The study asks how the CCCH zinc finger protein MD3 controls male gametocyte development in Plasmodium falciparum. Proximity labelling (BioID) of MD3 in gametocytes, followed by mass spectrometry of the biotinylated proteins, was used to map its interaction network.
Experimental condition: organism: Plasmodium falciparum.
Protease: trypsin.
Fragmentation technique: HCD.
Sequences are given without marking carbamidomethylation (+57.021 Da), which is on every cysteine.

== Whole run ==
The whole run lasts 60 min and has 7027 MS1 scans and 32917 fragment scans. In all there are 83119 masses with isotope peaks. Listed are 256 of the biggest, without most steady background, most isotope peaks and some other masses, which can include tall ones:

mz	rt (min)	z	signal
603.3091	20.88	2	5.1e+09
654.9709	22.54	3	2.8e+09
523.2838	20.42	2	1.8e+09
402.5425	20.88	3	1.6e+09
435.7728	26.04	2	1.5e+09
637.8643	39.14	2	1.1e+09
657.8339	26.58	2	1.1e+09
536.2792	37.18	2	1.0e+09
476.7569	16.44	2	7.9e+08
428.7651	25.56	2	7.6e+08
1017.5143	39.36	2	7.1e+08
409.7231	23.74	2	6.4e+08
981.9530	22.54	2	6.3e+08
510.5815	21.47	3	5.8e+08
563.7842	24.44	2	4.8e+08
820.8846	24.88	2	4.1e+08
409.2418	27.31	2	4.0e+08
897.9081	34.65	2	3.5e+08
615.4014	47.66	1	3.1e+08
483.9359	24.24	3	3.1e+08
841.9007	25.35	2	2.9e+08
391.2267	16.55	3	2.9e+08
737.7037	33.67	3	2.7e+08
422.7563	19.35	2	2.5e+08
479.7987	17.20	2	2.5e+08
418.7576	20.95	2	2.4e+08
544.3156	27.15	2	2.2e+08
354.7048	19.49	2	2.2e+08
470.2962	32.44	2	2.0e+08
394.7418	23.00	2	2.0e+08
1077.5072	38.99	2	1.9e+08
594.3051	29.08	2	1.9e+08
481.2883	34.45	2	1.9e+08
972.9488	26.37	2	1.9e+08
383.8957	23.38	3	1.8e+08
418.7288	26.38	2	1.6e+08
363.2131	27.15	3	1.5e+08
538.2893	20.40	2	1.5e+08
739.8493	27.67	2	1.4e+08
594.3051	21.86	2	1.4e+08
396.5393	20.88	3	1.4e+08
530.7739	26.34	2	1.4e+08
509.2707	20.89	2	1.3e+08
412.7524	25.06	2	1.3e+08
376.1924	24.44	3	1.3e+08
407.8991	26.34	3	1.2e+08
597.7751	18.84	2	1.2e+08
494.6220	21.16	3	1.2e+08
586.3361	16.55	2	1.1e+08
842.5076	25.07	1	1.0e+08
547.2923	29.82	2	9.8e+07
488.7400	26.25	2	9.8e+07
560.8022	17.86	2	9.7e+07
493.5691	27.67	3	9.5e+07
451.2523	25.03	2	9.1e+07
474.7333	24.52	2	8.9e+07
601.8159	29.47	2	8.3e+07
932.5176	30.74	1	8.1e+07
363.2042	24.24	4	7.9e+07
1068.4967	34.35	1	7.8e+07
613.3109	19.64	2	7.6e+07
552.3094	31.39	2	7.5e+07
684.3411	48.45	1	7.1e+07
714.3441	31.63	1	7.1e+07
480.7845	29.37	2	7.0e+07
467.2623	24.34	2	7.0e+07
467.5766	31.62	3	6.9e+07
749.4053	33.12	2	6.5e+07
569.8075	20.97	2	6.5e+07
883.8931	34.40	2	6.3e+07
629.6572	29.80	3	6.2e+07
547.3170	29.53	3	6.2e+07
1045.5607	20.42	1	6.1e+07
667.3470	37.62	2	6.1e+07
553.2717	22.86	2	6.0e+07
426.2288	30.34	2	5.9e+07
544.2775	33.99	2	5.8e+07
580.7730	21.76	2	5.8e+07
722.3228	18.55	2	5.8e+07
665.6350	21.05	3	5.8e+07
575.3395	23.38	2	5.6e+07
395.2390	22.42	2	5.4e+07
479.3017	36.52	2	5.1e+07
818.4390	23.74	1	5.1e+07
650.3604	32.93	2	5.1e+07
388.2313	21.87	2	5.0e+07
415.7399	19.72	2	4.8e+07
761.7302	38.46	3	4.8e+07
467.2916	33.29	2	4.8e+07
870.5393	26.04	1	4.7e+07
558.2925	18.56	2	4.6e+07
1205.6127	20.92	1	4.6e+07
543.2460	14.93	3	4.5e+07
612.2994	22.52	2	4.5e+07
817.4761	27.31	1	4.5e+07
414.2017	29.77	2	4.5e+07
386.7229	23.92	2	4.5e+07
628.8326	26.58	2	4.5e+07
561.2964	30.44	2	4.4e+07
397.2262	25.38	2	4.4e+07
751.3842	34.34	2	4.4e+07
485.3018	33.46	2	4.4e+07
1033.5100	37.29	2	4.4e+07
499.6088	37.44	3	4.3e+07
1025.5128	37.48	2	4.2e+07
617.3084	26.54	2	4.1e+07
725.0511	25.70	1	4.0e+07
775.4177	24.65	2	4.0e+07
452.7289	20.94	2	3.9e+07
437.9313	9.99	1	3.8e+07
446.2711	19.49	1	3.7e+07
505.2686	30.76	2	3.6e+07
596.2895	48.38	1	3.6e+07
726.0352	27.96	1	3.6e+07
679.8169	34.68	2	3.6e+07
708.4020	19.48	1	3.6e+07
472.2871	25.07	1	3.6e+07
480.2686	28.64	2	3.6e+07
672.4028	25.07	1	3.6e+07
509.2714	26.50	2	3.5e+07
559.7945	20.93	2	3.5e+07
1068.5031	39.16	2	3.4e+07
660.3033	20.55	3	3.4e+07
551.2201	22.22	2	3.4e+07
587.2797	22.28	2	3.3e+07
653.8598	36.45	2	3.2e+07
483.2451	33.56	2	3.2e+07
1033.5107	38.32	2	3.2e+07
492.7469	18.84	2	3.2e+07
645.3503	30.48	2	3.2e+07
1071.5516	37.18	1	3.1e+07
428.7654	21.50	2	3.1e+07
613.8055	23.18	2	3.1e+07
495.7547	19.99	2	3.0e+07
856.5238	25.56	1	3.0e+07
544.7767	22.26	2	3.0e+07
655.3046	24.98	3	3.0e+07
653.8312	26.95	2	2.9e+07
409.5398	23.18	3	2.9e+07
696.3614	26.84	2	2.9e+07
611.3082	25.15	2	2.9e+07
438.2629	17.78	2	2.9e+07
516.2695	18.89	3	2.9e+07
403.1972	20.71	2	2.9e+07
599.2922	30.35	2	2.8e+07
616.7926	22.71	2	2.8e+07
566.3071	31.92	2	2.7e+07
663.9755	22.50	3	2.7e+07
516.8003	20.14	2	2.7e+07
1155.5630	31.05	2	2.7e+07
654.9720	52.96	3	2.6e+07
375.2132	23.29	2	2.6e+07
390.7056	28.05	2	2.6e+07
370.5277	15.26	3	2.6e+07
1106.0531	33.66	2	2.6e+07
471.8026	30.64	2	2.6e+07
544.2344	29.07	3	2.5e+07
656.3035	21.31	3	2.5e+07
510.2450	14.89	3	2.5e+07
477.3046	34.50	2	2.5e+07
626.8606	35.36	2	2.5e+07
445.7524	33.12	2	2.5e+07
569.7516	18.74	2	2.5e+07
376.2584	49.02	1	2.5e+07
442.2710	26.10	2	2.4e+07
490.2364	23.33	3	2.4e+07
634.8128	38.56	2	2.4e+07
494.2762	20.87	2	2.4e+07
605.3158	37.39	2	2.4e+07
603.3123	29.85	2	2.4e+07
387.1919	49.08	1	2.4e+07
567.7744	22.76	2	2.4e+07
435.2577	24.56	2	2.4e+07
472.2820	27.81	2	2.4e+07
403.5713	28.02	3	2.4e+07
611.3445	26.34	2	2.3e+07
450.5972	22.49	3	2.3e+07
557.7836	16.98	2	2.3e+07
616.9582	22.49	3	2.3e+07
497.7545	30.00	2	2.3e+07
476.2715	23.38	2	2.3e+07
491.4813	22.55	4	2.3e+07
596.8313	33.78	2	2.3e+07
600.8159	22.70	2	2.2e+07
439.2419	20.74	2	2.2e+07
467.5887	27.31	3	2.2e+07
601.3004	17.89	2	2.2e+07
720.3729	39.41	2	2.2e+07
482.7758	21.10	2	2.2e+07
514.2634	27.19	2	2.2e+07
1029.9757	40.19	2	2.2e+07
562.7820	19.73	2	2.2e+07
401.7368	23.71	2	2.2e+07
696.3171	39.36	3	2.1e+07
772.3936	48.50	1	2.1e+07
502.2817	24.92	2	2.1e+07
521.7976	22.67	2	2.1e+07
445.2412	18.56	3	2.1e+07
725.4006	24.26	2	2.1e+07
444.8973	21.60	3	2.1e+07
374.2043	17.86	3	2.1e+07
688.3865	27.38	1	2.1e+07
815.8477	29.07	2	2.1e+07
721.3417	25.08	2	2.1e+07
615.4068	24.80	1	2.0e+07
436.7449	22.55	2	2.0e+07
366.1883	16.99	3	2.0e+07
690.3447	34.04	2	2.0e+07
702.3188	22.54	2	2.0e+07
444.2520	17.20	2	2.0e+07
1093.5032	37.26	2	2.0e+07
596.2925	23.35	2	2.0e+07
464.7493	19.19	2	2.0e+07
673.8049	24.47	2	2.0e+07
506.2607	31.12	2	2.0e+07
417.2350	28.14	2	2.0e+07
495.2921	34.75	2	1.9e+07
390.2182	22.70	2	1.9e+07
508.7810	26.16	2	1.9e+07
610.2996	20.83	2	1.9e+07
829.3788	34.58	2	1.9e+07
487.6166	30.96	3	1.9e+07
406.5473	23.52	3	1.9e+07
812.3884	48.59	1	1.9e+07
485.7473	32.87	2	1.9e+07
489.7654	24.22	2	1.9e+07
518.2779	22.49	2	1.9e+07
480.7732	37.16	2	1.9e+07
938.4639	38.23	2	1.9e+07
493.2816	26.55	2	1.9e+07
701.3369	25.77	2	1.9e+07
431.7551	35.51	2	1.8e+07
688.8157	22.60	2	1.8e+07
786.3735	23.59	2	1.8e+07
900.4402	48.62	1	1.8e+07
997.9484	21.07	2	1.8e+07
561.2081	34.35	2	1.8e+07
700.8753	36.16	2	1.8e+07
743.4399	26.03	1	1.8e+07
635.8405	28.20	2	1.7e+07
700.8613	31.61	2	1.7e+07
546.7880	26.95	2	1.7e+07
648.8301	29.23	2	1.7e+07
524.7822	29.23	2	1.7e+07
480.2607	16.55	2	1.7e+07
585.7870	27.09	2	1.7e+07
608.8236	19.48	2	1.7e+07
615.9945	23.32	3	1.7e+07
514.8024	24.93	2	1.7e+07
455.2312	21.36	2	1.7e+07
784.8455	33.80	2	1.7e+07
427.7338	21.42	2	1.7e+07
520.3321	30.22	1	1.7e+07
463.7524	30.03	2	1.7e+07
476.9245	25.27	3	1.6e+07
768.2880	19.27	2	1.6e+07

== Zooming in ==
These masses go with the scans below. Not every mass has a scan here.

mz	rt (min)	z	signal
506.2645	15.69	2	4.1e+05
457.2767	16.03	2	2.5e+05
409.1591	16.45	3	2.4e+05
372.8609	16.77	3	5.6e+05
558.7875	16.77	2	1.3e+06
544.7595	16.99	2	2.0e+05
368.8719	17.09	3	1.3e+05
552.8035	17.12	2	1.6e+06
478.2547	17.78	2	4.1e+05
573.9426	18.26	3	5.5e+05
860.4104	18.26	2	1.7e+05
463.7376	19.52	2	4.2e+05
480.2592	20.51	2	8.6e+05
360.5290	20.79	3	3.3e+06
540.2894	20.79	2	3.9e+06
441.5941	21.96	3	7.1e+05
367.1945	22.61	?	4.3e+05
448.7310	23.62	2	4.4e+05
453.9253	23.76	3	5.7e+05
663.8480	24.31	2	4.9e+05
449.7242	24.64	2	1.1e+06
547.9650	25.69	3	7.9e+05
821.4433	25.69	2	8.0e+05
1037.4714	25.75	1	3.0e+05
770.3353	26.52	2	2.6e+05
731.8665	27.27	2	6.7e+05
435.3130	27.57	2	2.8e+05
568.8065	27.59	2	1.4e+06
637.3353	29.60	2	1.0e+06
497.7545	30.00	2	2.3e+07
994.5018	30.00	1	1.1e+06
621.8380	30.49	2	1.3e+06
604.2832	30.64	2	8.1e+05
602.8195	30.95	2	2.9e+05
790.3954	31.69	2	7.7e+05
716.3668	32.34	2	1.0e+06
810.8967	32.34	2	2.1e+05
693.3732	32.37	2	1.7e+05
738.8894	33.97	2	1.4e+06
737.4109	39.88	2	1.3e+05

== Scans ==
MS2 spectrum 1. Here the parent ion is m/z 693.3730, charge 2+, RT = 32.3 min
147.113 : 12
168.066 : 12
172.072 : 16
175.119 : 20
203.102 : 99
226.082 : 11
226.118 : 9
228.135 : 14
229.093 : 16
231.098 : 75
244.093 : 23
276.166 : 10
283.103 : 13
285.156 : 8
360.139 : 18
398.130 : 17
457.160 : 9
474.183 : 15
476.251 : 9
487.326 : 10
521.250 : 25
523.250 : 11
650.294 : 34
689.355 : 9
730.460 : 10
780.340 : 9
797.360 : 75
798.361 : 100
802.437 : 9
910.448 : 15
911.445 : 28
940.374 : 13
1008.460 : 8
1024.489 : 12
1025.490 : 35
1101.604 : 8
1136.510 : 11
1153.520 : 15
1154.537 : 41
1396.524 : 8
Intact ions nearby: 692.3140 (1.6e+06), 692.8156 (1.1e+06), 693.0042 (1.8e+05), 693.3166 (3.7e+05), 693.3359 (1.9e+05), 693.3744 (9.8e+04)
Ranking: {"NGLGEIINVTNNK": "90%"}
Marked peaks:
147.113	y(1)
172.072	b(2)
285.156	b(3)
476.251	y(4)
689.355	y(6)
802.437	y(7)
1101.604	y(10)
Probable second peptide in the scan: TEENIFENMTR/2 at m/z 692.31, with y(1) 175.119, b(2) 231.098, y(2) 276.166, b(3) 360.139, b(4) 474.183, y(4) 521.250, y(5) 650.294, y(6) 797.360, y(7) 910.448, y(8) 1024.489

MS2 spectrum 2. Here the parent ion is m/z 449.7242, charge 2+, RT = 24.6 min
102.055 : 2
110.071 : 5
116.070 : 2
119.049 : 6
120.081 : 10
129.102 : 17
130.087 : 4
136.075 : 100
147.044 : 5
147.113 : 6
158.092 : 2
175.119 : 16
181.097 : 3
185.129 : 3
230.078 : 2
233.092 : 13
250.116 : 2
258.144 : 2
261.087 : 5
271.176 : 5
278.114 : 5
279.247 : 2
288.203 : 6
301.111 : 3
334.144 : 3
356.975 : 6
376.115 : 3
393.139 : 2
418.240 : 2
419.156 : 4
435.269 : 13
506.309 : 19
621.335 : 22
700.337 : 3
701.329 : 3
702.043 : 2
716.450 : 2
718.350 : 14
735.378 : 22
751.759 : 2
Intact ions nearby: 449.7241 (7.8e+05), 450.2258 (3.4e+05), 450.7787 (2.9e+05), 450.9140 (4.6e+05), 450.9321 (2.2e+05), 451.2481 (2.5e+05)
Ranking: {"YNDAFIR": "99%"}
Marked peaks:
120.081	immonium F
136.075	immonium Y
158.092	y(1)-NH3
175.119	y(1)
230.078	int. ND
250.116	a(2)
261.087	b(2)-NH3
271.176	y(2)-NH3
278.114	b(2)
288.203	y(2)
376.115	b(3)-NH3
393.139	b(3)
418.240	y(3)-NH3
435.269	y(3)
506.309	y(4)
621.335	y(5)
718.350	y(6)-NH3
735.378	y(6)

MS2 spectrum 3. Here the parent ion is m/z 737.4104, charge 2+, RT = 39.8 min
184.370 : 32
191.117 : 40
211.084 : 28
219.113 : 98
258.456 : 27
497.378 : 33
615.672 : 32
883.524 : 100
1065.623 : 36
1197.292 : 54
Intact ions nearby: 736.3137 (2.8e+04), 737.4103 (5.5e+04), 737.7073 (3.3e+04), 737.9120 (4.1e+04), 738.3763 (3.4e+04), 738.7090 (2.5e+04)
Ranking: {"AFMLQPENGILIK": "60%"}
Marked peaks:
191.117	a(2)
219.113	b(2)
883.524	y(8)

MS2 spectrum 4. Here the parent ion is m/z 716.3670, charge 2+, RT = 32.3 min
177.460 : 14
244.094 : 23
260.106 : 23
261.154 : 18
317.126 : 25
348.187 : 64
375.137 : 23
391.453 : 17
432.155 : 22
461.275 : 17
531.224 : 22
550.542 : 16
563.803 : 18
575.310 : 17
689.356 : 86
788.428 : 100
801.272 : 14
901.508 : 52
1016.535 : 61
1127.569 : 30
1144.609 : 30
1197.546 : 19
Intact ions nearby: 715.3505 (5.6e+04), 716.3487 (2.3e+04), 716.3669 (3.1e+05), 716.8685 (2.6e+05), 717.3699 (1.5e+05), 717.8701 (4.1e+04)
Ranking: {"VGMQDIVNNISNK": "99%"}
Marked peaks:
244.094	int. QD
260.106	int. MQ
261.154	y(2)
317.126	int. GMQ
348.187	y(3)
432.155	int. GMQD
461.275	y(4)
531.224	b(5)
563.803	y(10)-H2O(2+)
575.310	y(5)
689.356	y(6)
788.428	y(7)
901.508	y(8)
1016.535	y(9)
1127.569	y(10)-NH3
1144.609	y(10)

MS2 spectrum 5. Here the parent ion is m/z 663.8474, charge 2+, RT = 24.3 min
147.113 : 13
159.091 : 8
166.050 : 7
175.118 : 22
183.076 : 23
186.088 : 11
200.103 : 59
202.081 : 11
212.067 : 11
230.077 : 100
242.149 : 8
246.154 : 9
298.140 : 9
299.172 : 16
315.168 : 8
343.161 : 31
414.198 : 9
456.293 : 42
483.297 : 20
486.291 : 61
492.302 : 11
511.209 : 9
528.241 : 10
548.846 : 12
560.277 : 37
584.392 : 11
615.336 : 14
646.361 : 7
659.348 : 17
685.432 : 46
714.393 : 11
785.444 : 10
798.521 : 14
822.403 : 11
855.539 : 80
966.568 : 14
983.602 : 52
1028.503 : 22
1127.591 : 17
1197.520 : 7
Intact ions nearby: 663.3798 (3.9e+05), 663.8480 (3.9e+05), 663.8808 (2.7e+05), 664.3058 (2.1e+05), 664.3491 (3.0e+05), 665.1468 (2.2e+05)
Ranking: {"AQVDQAVEPLEK": "99%"}
Marked peaks:
147.113	y(1)
183.076	b(2)-NH3
200.103	b(2)
299.172	b(3)
343.161	int. QVD
414.198	b(4)
486.291	y(4)
615.336	y(5)
785.444	y(7)
1127.591	y(10)

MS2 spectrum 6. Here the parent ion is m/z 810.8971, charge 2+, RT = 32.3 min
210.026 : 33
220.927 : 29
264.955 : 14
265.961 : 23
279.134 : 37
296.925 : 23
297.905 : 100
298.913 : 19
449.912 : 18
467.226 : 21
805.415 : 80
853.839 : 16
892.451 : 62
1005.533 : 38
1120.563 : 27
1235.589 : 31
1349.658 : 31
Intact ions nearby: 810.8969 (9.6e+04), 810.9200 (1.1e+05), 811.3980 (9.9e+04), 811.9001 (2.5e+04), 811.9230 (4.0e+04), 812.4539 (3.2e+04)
Ranking: {"ASLNDDLSPLQYER": "99%"}
Marked peaks:
467.226	y(3)
805.415	y(6)
892.451	y(7)
1005.533	y(8)
1120.563	y(9)
1235.589	y(10)

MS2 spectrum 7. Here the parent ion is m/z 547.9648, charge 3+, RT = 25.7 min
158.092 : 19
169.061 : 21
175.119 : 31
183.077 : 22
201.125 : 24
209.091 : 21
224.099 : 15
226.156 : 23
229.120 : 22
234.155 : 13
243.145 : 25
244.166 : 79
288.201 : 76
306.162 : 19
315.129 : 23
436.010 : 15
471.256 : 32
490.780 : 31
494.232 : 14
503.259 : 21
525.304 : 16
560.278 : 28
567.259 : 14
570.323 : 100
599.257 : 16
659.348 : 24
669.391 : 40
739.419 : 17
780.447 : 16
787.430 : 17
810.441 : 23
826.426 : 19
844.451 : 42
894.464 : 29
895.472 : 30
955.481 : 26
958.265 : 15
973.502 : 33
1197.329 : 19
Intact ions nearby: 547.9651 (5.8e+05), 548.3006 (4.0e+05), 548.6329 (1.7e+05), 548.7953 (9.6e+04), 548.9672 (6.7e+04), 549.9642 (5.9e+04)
Ranking: {"NKLDVVEGTTNNLPK": "99%"}
Marked peaks:
226.156	y(2)-H2O
243.145	b(2)
244.166	y(2)
471.256	b(4)
570.323	b(5)
669.391	b(6)
787.430	y(7)
844.451	y(8)
955.481	y(9)-H2O
973.502	y(9)

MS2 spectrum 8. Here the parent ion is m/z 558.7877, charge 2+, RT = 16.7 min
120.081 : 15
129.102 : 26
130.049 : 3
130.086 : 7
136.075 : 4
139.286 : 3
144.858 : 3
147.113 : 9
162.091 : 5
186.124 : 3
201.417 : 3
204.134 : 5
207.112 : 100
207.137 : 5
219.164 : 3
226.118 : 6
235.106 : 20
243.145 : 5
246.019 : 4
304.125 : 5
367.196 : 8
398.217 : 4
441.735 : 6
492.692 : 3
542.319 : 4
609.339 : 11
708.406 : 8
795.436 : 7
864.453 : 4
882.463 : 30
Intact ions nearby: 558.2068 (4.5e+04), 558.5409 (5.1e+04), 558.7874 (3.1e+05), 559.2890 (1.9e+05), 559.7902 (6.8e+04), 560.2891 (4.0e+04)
Ranking: {"SFSSVNKYGK": "99%"}
Marked peaks:
120.081	immonium F
129.102	y(1)-H2O
130.086	y(1)-NH3
136.075	immonium Y
147.113	y(1)
186.124	y(2)-H2O
204.134	y(2)
207.112	a(2)
235.106	b(2)
243.145	int. NK
304.125	b(3)-H2O
367.196	y(3)
398.217	y(7)(2+)
441.735	y(8)(2+)
609.339	y(5)
708.406	y(6)
795.436	y(7)
864.453	y(8)-H2O
882.463	y(8)

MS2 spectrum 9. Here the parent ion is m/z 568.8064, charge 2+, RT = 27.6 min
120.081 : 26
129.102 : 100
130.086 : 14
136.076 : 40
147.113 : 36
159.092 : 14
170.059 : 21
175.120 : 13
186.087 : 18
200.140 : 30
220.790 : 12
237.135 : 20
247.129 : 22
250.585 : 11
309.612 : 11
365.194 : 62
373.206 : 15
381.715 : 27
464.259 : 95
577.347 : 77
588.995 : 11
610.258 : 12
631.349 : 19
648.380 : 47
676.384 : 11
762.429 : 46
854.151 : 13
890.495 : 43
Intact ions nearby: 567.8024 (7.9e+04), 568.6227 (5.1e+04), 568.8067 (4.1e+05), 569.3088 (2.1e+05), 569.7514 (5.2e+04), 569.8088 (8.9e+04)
Ranking: {"NIHVIANQLD": "98%"}
Marked peaks:
186.087	int. AN
200.140	a(2)
237.135	int. HV
247.129	y(2)
365.194	b(3)
373.206	b(7)-NH3(2+)
381.715	b(7)(2+)
464.259	b(4)
577.347	b(5)
631.349	b(6)-NH3
648.380	b(6)
762.429	b(7)
890.495	b(8)

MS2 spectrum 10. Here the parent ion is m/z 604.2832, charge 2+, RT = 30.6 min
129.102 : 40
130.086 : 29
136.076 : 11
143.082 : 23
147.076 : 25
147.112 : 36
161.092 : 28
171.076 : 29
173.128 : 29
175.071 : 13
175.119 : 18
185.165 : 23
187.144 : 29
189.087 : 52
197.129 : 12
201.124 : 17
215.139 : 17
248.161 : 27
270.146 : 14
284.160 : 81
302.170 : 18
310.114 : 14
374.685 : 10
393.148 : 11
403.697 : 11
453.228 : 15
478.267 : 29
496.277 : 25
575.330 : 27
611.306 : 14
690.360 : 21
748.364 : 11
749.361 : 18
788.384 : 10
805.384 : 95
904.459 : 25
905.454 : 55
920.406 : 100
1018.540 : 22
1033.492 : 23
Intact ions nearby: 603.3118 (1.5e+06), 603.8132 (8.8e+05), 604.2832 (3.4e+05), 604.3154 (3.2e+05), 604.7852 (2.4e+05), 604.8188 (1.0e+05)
Ranking: {"SSIDDDLTWR": "99%"}
Marked peaks:
147.076	a(2)
175.071	b(2)
175.119	y(1)
270.146	b(3)-H2O
575.330	y(4)
690.360	y(5)
805.384	y(6)
920.406	y(7)
1033.492	y(8)

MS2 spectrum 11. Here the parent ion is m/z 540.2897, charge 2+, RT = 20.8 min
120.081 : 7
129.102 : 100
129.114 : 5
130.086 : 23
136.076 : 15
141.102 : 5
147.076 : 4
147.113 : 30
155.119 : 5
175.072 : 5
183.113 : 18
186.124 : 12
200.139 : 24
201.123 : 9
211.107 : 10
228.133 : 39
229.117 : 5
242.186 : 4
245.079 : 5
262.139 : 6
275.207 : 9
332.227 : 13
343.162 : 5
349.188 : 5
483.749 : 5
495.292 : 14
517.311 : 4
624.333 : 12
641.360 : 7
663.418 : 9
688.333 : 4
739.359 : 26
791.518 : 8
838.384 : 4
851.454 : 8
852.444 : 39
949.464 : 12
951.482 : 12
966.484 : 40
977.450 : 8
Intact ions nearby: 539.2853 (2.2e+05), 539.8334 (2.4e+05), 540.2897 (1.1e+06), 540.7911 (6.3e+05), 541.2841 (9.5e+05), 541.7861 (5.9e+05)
Ranking: {"INLDEYGKK": "99%"}
Marked peaks:
129.102	y(1)-H2O
130.086	y(1)-NH3
136.076	immonium Y
147.113	y(1)
186.124	int. GK
200.139	a(2)
201.123	int. LD-CO
211.107	b(2)-NH3
228.133	b(2)
229.117	int. LD
275.207	y(2)
332.227	y(3)
343.162	int. NLD
349.188	int. YGK
483.749	y(8)(2+)
495.292	y(4)
624.333	y(5)
739.359	y(6)
852.444	y(7)
949.464	y(8)-NH3
966.484	y(8)

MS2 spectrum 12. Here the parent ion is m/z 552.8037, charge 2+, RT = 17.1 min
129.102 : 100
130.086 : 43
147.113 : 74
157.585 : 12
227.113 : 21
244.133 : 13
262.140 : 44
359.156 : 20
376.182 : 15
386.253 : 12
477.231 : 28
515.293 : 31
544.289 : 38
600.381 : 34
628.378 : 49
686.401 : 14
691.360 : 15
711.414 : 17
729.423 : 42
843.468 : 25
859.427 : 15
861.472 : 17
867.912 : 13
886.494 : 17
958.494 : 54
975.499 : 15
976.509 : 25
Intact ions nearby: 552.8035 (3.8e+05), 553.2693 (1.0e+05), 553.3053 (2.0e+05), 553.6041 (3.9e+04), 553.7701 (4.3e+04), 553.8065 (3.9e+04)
Ranking: {"SRGITITNDK": "99%"}
Marked peaks:
129.102	y(1)-H2O
130.086	y(1)-NH3
147.113	y(1)
227.113	b(2)-NH3
262.140	y(2)
359.156	y(3)-NH3
376.182	y(3)
477.231	y(4)
515.293	b(5)
544.289	parent-NH3(2+)
600.381	a(6)
628.378	b(6)
691.360	y(6)
711.414	b(7)-H2O
729.423	b(7)
843.468	b(8)
861.472	y(8)
958.494	b(9)

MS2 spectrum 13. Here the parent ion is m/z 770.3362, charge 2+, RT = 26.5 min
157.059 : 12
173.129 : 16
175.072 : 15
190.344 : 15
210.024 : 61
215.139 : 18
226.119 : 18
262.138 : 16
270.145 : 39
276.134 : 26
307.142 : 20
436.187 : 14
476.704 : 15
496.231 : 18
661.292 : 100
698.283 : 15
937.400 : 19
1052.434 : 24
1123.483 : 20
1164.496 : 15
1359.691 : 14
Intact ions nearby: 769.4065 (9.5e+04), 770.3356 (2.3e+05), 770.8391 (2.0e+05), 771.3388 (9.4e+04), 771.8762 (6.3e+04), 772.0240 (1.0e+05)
Ranking: {"SSIEADFEPQECK": "99%"}
Marked peaks:
157.059	b(2)-H2O
175.072	b(2)
226.119	int. PQ
270.145	b(3)-H2O
307.142	y(2)
436.187	y(3)
661.292	y(5)
937.400	y(7)
1052.434	y(8)
1123.483	y(9)

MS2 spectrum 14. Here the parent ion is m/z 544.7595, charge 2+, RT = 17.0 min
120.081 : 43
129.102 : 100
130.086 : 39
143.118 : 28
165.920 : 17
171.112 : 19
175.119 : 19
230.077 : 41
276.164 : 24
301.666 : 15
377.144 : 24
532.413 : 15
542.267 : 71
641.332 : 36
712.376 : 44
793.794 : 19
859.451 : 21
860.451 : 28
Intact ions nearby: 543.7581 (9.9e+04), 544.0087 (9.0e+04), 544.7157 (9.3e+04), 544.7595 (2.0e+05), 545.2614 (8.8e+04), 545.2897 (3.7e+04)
Ranking: {"NDFAVHETR": "99%"}
Marked peaks:
120.081	immonium F
143.118	int. AV-CO
171.112	int. AV
175.119	y(1)
230.077	b(2)
276.164	y(2)
377.144	b(3)
542.267	y(4)
641.332	y(5)
712.376	y(6)
859.451	y(7)

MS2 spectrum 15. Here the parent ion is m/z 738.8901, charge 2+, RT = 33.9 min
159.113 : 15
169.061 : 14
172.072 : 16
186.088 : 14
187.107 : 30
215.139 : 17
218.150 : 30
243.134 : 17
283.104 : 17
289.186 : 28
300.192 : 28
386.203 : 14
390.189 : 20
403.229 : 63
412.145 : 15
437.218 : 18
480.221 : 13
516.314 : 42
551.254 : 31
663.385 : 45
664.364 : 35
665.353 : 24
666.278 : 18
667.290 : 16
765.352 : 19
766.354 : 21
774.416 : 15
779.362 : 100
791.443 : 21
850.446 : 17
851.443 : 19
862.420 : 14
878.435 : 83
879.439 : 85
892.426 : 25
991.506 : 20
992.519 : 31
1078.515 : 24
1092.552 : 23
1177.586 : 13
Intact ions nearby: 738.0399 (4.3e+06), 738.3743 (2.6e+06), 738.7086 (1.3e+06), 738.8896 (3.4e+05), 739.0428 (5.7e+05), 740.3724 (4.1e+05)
Ranking: {"SVLVSVLSACGQEK": "90%"}
Marked peaks:
159.113	a(2)
187.107	b(2)
300.192	b(3)
386.203	y(3)-H2O
892.426	y(8)
991.506	y(9)
1078.515	y(10)
1177.586	y(11)
Probable second peptide in the scan: LGEHNIDVLEGNEQFINAAK/3 at m/z 737.71, with y(2) 218.150, y(3) 289.186, y(4) 403.229, b(4) 437.218, y(5) 516.314, b(5) 551.254, y(6) 663.385, y(7) 791.443, b(8) 878.435

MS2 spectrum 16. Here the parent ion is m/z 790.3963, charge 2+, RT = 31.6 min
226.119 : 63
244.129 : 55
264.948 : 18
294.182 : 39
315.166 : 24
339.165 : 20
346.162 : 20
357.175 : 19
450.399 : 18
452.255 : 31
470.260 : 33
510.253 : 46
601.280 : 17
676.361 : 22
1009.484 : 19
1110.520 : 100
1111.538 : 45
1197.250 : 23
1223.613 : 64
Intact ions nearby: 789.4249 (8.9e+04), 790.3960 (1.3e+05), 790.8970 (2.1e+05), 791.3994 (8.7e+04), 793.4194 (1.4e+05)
Ranking: {"[+42.0106]-ADKLTEEQISEFK": "99%"}
Marked peaks:
244.129	int. DK
294.182	y(2)
339.165	b(3)-H2O
357.175	b(3)
452.255	b(4)-H2O
470.260	b(4)
510.253	y(4)
676.361	y(11)(2+)
1009.484	y(8)
1110.520	y(9)
1223.613	y(10)

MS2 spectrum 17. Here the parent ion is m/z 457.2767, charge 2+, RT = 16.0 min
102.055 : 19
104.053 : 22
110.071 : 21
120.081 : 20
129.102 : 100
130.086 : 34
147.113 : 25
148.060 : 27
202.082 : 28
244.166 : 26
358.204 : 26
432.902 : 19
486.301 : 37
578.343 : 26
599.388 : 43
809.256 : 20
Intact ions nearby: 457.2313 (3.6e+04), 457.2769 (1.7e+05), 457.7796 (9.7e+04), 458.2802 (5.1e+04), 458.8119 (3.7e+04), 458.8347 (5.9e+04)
Ranking: {"NSILKNPK": "99%"}
Marked peaks:
129.102	y(1)-H2O
130.086	y(1)-NH3
147.113	y(1)
202.082	b(2)
244.166	y(2)
358.204	y(3)
486.301	y(4)
599.388	y(5)

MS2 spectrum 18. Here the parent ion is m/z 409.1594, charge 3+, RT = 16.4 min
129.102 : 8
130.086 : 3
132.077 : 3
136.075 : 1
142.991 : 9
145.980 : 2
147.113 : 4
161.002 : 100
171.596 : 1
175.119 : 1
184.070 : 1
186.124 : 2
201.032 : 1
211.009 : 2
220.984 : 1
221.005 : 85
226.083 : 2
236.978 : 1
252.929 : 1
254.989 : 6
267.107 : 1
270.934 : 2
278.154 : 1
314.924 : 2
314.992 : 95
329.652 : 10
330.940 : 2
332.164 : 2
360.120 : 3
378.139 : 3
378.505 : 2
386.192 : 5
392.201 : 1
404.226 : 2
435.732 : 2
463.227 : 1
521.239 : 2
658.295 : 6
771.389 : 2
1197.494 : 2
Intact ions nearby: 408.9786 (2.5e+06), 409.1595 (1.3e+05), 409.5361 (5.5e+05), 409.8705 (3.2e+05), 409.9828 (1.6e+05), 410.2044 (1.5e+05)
Ranking: unassigned

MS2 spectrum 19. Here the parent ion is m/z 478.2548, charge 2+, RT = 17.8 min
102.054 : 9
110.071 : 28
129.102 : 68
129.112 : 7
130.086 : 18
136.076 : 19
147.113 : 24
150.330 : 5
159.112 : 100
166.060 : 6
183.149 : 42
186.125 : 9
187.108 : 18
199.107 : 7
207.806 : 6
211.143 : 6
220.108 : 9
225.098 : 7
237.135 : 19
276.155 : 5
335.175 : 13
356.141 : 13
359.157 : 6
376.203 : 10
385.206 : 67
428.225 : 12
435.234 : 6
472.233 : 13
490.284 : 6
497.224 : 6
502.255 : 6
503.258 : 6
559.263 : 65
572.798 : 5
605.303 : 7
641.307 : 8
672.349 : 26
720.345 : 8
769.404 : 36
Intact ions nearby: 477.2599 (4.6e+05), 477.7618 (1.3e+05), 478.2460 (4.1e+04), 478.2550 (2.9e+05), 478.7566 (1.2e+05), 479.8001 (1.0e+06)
Ranking: {"SVPISHMGK": "99%"}
Marked peaks:
110.071	immonium H
129.102	y(1)-H2O
130.086	y(1)-NH3
147.113	y(1)
159.112	a(2)
183.149	int. PI-CO
186.125	y(2)-H2O
187.108	b(2)
211.143	int. PI
225.098	int. SH
335.175	y(3)
356.141	int. SHM
376.203	y(7)-H2O(2+)
385.206	y(7)(2+)
435.234	int. PISH
472.233	y(4)
559.263	y(5)
672.349	y(6)
769.404	y(7)

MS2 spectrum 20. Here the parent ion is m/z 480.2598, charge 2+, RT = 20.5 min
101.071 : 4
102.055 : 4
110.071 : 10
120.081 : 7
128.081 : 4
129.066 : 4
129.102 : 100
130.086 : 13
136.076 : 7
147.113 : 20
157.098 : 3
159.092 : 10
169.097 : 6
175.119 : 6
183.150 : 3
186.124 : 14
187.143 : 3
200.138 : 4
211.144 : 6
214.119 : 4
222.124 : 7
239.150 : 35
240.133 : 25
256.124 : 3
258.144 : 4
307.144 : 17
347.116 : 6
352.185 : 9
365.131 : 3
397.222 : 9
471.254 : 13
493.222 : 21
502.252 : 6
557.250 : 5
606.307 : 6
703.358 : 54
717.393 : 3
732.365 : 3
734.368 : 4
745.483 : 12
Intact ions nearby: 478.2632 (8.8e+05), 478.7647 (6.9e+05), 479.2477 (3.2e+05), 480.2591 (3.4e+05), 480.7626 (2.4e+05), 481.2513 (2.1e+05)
Ranking: {"QKPLWCK": "90%"}
Marked peaks:
101.071	a(1)
129.102	y(1)-H2O
130.086	y(1)-NH3
147.113	y(1)
159.092	immonium W
183.150	int. PL-CO
211.144	int. PL
239.150	b(2)-H2O
240.133	b(2)-NH3
307.144	y(2)
347.116	int. WC
352.185	y(5)(2+)
397.222	int. PLW
471.254	parent-H2O(2+)
493.222	y(3)
557.250	int. PLWC
606.307	y(4)
703.358	y(5)

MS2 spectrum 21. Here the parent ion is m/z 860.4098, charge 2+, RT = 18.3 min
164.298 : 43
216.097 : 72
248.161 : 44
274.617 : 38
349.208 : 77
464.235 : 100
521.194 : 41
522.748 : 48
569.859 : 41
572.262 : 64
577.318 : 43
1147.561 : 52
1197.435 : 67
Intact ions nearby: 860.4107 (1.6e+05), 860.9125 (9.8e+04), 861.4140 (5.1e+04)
Ranking: {"NTNDKNNDNIIDTTK": "90%"}
Marked peaks:
216.097	b(2)
248.161	y(2)
349.208	y(3)
464.235	y(4)
572.262	b(10)(2+)
577.318	y(5)
1147.561	y(10)

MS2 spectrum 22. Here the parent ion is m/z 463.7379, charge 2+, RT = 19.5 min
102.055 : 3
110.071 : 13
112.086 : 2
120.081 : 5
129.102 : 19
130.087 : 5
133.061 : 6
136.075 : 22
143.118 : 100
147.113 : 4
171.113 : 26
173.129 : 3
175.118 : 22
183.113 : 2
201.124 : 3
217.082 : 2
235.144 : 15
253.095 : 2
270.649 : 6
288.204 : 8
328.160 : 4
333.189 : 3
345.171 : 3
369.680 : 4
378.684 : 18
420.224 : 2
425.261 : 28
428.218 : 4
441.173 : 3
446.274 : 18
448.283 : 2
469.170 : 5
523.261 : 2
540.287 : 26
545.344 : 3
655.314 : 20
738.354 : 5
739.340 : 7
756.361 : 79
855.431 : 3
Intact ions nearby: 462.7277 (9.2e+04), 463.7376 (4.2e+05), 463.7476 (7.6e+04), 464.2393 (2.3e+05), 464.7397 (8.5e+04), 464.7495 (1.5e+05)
Ranking: {"AVTDDHIR": "99%"}
Marked peaks:
110.071	immonium H
112.086	immonium R-NH3
143.118	a(2)
171.113	b(2)
173.129	int. VT-CO
175.118	y(1)
183.113	int. VT-H2O
201.124	int. VT
217.082	int. TD
253.095	int. DH
270.649	y(4)(2+)
288.204	y(2)
328.160	y(5)(2+)
369.680	y(6)-H2O(2+)
378.684	y(6)(2+)
425.261	y(3)
428.218	y(7)(2+)
469.170	int. TDDH
523.261	y(4)-NH3
540.287	y(4)
655.314	y(5)
738.354	y(6)-H2O
739.340	y(6)-NH3
756.361	y(6)
855.431	y(7)

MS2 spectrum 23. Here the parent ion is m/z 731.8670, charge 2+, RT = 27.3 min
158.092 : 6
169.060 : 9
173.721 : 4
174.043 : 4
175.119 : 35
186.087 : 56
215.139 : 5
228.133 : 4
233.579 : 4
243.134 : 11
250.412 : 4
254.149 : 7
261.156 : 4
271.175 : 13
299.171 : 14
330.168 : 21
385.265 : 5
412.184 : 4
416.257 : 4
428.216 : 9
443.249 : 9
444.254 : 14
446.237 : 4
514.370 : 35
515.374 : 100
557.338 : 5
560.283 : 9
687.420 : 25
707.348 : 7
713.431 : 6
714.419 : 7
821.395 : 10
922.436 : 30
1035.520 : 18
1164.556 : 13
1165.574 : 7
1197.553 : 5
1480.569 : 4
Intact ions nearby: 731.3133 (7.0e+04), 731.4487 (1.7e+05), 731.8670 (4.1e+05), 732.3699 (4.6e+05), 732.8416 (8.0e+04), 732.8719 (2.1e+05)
Ranking: {"ANIEITNFNNANK": "99%"}
Marked peaks:
158.092	a(2)
169.060	b(2)-NH3
186.087	b(2)
261.156	y(2)
271.175	a(3)
299.171	b(3)
428.216	b(4)
446.237	y(4)
560.283	y(5)
707.348	y(6)
821.395	y(7)
922.436	y(8)
1035.520	y(9)
1164.556	y(10)

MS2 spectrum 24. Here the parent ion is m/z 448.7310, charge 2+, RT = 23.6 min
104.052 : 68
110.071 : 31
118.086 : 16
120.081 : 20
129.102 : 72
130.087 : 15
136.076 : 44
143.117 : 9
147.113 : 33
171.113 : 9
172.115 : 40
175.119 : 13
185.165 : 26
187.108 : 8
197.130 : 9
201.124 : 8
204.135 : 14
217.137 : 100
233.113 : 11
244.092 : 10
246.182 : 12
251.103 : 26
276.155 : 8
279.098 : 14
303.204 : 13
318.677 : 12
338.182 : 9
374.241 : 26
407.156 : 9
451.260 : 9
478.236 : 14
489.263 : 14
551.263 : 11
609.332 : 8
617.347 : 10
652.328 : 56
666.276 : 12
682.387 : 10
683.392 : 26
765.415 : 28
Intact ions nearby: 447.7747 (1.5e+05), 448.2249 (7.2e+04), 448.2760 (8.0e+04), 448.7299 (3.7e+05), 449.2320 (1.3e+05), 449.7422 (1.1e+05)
Ranking: {"MLYDAGVK": "99%"}
Marked peaks:
104.052	immonium M
129.102	y(1)-H2O
130.087	y(1)-NH3
136.076	immonium Y
147.113	y(1)
217.137	a(2)
244.092	int. DAG
246.182	y(2)
251.103	int. YD-CO
279.098	int. YD
303.204	y(3)
374.241	y(4)
407.156	int. YDAG
489.263	y(5)
652.328	y(6)
765.415	y(7)

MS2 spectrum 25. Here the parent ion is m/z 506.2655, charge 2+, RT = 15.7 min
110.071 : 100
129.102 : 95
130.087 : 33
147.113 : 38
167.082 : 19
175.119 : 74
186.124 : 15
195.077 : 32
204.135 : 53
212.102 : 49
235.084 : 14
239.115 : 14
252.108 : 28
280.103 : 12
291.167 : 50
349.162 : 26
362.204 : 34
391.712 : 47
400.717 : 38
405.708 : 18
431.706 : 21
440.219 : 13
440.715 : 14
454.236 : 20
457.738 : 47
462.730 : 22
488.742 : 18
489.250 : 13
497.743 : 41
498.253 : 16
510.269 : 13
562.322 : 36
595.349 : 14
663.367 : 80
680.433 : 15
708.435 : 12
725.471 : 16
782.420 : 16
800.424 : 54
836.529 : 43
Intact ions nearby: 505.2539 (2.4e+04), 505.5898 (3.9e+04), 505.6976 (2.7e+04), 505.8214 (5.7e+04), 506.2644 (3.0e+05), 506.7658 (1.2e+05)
Ranking: {"PNHTSLASGK": "99%"}
Marked peaks:
110.071	immonium H
129.102	y(1)-H2O
130.087	y(1)-NH3
147.113	y(1)
186.124	y(2)-H2O
195.077	b(2)-NH3
204.135	y(2)
212.102	b(2)
239.115	int. HT
252.108	int. NH
291.167	y(3)
349.162	b(3)
362.204	y(4)
391.712	y(8)-H2O(2+)
400.717	y(8)(2+)
457.738	y(9)(2+)
562.322	y(6)
663.367	y(7)
782.420	y(8)-H2O
800.424	y(8)

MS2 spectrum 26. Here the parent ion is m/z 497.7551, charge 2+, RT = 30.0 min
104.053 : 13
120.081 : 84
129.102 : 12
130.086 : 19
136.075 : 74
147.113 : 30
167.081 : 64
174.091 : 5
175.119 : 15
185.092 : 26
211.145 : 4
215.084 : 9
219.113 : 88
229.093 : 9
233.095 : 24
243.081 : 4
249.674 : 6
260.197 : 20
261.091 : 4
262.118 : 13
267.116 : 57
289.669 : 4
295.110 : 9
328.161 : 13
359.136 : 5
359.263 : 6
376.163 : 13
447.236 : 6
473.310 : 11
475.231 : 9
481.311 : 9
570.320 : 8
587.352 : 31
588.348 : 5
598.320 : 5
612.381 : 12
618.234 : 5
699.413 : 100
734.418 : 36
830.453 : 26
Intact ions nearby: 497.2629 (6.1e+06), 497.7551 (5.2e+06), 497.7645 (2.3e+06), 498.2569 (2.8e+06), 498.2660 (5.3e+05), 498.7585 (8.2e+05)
Ranking: {"EMFNNVLK": "99%"}
Marked peaks:
104.053	immonium M
120.081	immonium F
129.102	y(1)-H2O
130.086	y(1)-NH3
147.113	y(1)
233.095	a(2)
243.081	b(2)-H2O
260.197	y(2)
261.091	b(2)
328.161	int. NNV
359.263	y(3)
376.163	int. FNN
473.310	y(4)
475.231	int. FNNV
570.320	y(5)-NH3
587.352	y(5)
618.234	b(5)-H2O
734.418	y(6)

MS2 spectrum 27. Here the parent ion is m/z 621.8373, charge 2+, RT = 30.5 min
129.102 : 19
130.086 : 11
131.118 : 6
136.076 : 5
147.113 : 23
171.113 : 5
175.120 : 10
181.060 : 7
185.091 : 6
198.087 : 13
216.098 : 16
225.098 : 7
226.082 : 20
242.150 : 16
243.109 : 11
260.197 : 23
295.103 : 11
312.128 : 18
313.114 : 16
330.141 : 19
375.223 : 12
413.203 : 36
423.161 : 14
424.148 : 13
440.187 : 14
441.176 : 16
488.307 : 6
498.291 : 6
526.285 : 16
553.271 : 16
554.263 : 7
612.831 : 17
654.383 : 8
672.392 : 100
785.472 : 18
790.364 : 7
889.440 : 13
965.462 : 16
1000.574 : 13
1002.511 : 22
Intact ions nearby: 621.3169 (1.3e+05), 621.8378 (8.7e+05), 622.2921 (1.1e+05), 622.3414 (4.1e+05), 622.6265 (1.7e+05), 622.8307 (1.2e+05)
Ranking: {"QNSQIPSLDLK": "99%"}
Marked peaks:
129.102	y(1)-H2O
130.086	y(1)-NH3
147.113	y(1)
185.091	int. PS
198.087	int. SQ-H2O
216.098	int. SQ
225.098	b(2)-H2O
226.082	b(2)-NH3
242.150	int. QI
243.109	b(2)
260.197	y(2)
312.128	b(3)-H2O
313.114	b(3)-NH3
330.141	b(3)
375.223	y(3)
413.203	int. PSLD
440.187	b(4)-H2O
441.176	b(4)-NH3
488.307	y(4)
526.285	int. PSLDL
553.271	b(5)-H2O
612.831	parent-H2O(2+)
654.383	y(6)-H2O
672.392	y(6)
785.472	y(7)
965.462	b(9)-H2O
1000.574	y(9)

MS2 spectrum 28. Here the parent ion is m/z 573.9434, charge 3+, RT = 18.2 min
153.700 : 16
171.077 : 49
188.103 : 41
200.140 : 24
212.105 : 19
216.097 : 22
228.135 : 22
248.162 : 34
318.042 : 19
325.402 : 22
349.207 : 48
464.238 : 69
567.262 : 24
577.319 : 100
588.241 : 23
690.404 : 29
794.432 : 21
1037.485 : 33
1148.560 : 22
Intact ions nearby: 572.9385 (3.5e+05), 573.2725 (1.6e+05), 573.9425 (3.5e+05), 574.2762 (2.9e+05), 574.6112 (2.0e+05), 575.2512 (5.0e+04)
Same neutral mass as scan 21, at another charge and at about the same time. Recurring here: that scan's b(2), y(2), y(3), y(4) and y(5).
Ranking: {"NTNDKNNDNIIDTTK": "90%"}
Marked peaks:
188.103	a(2)
200.140	int. NI-CO
216.097	b(2)
228.135	int. NI
248.162	y(2)
349.207	y(3)
464.238	y(4)
577.319	y(5)
690.404	y(6)

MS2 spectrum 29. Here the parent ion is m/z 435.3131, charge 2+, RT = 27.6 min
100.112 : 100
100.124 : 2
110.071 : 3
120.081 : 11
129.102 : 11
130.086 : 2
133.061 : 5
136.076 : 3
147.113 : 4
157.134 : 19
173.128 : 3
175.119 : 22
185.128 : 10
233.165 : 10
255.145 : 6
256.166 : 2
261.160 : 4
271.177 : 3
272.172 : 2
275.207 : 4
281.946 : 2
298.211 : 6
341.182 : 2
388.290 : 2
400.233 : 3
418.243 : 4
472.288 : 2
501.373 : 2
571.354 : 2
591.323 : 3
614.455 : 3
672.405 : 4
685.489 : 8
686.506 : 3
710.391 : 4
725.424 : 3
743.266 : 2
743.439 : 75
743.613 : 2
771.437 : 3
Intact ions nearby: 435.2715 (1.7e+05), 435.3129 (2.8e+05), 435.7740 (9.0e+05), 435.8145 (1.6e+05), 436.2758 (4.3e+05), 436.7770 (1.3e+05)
Ranking: {"ALAILIKK": "95%"}
Marked peaks:
129.102	y(1)-H2O
130.086	y(1)-NH3
147.113	y(1)
157.134	a(2)
185.128	b(2)
256.166	b(3)
275.207	y(2)
388.290	y(3)
501.373	y(4)
614.455	y(5)
685.489	y(6)

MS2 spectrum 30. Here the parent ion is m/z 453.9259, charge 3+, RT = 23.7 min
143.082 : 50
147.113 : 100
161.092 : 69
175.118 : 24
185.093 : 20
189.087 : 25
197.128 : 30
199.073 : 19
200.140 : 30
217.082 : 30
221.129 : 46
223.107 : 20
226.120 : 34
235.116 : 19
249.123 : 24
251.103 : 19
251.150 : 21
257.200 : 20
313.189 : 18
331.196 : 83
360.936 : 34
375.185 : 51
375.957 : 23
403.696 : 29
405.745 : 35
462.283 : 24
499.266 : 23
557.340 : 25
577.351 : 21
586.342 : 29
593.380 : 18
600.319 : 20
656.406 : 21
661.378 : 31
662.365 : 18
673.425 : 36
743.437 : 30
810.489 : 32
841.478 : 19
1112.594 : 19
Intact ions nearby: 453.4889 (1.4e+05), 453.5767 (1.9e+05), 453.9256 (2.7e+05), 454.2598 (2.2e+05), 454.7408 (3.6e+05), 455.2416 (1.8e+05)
Ranking: {"STTFLHTKLPSK": "99%"}
Marked peaks:
147.113	y(1)
161.092	a(2)
189.087	b(2)
313.189	y(3)-H2O
331.196	y(3)
405.745	y(7)(2+)
462.283	y(8)(2+)
499.266	int. TFLH
577.351	y(10)-H2O(2+)
586.342	y(10)(2+)
656.406	y(6)-NH3
673.425	y(6)
810.489	y(7)

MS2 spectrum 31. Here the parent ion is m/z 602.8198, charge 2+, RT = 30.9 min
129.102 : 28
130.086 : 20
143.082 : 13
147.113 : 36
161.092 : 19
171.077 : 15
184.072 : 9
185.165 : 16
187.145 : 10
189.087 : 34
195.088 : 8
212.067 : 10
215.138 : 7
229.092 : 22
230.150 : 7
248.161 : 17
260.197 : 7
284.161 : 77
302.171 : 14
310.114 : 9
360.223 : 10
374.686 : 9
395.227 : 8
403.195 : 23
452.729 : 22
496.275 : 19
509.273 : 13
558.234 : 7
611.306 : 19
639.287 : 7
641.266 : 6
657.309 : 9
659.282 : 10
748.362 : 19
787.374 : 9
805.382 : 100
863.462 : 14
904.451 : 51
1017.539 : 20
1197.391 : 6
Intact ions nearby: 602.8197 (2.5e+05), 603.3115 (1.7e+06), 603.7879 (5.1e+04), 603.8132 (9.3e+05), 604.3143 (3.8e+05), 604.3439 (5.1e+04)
Ranking: {"NNINEFINVK": "90%"}
Marked peaks:
129.102	y(1)-H2O
130.086	y(1)-NH3
147.113	y(1)
212.067	b(2)-NH3
229.092	b(2)
360.223	y(3)
863.462	y(7)
Probable second peptide in the scan: STLVGHDTFTK/2 at m/z 603.31, with b(2) 189.087, y(2) 248.161, b(3) 302.171, y(3) 395.227, y(4) 496.275, y(5) 611.306, y(6) 748.362, y(7) 805.382, y(8) 904.451, y(9) 1017.539

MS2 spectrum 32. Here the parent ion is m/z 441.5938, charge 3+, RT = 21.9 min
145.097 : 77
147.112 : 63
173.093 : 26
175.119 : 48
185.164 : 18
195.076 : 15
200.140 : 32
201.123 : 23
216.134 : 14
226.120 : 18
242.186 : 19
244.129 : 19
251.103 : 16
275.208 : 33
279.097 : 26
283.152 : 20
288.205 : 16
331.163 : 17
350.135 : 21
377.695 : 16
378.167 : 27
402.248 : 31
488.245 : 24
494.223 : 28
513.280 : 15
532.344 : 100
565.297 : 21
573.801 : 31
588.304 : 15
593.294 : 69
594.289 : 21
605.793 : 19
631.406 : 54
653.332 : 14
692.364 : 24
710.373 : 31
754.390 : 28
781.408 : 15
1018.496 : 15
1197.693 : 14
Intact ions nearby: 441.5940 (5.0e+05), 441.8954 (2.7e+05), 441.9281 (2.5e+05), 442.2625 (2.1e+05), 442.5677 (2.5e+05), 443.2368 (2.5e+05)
Ranking: {"SKDYVVVSGLKK": "99%"}
Marked peaks:
147.112	y(1)
216.134	b(2)
226.120	int. VSG-H2O
244.129	int. VSG
275.208	y(2)
331.163	b(3)
378.167	int. DYV
494.223	b(4)
532.344	y(5)
565.297	a(5)
593.294	b(5)
631.406	y(6)
692.364	b(6)

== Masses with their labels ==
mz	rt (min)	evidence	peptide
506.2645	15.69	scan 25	PNHTSLASGK
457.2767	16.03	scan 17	NSILKNPK
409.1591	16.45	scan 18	not assigned
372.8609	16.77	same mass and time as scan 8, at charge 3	SFSSVNKYGK
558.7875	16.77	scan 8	SFSSVNKYGK
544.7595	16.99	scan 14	NDFAVHETR
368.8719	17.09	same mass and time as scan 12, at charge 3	SRGITITNDK
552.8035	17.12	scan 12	SRGITITNDK
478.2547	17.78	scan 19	SVPISHMGK
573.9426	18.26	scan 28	NTNDKNNDNIIDTTK
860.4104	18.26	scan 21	NTNDKNNDNIIDTTK
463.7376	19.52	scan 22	AVTDDHIR
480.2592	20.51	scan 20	QKPLWCK
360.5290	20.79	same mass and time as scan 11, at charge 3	INLDEYGKK
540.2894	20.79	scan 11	INLDEYGKK
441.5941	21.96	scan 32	SKDYVVVSGLKK
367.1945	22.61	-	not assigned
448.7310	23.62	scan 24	MLYDAGVK
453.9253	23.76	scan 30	STTFLHTKLPSK
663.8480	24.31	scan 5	AQVDQAVEPLEK
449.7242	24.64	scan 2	YNDAFIR
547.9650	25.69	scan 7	NKLDVVEGTTNNLPK
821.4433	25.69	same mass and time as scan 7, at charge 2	NKLDVVEGTTNNLPK
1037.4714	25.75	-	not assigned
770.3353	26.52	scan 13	SSIEADFEPQECK
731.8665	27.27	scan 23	ANIEITNFNNANK
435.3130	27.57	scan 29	ALAILIKK
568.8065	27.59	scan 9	NIHVIANQLD
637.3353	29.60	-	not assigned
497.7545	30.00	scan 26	EMFNNVLK
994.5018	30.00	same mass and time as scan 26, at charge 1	EMFNNVLK
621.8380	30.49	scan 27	QNSQIPSLDLK
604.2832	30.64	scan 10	SSIDDDLTWR
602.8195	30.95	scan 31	NNINEFINVK
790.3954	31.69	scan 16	[+42.0106]-ADKLTEEQISEFK
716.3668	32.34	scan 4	VGMQDIVNNISNK
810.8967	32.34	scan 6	ASLNDDLSPLQYER
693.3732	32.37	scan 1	NGLGEIINVTNNK
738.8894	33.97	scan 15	SVLVSVLSACGQEK
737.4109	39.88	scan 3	AFMLQPENGILIK (uncertain)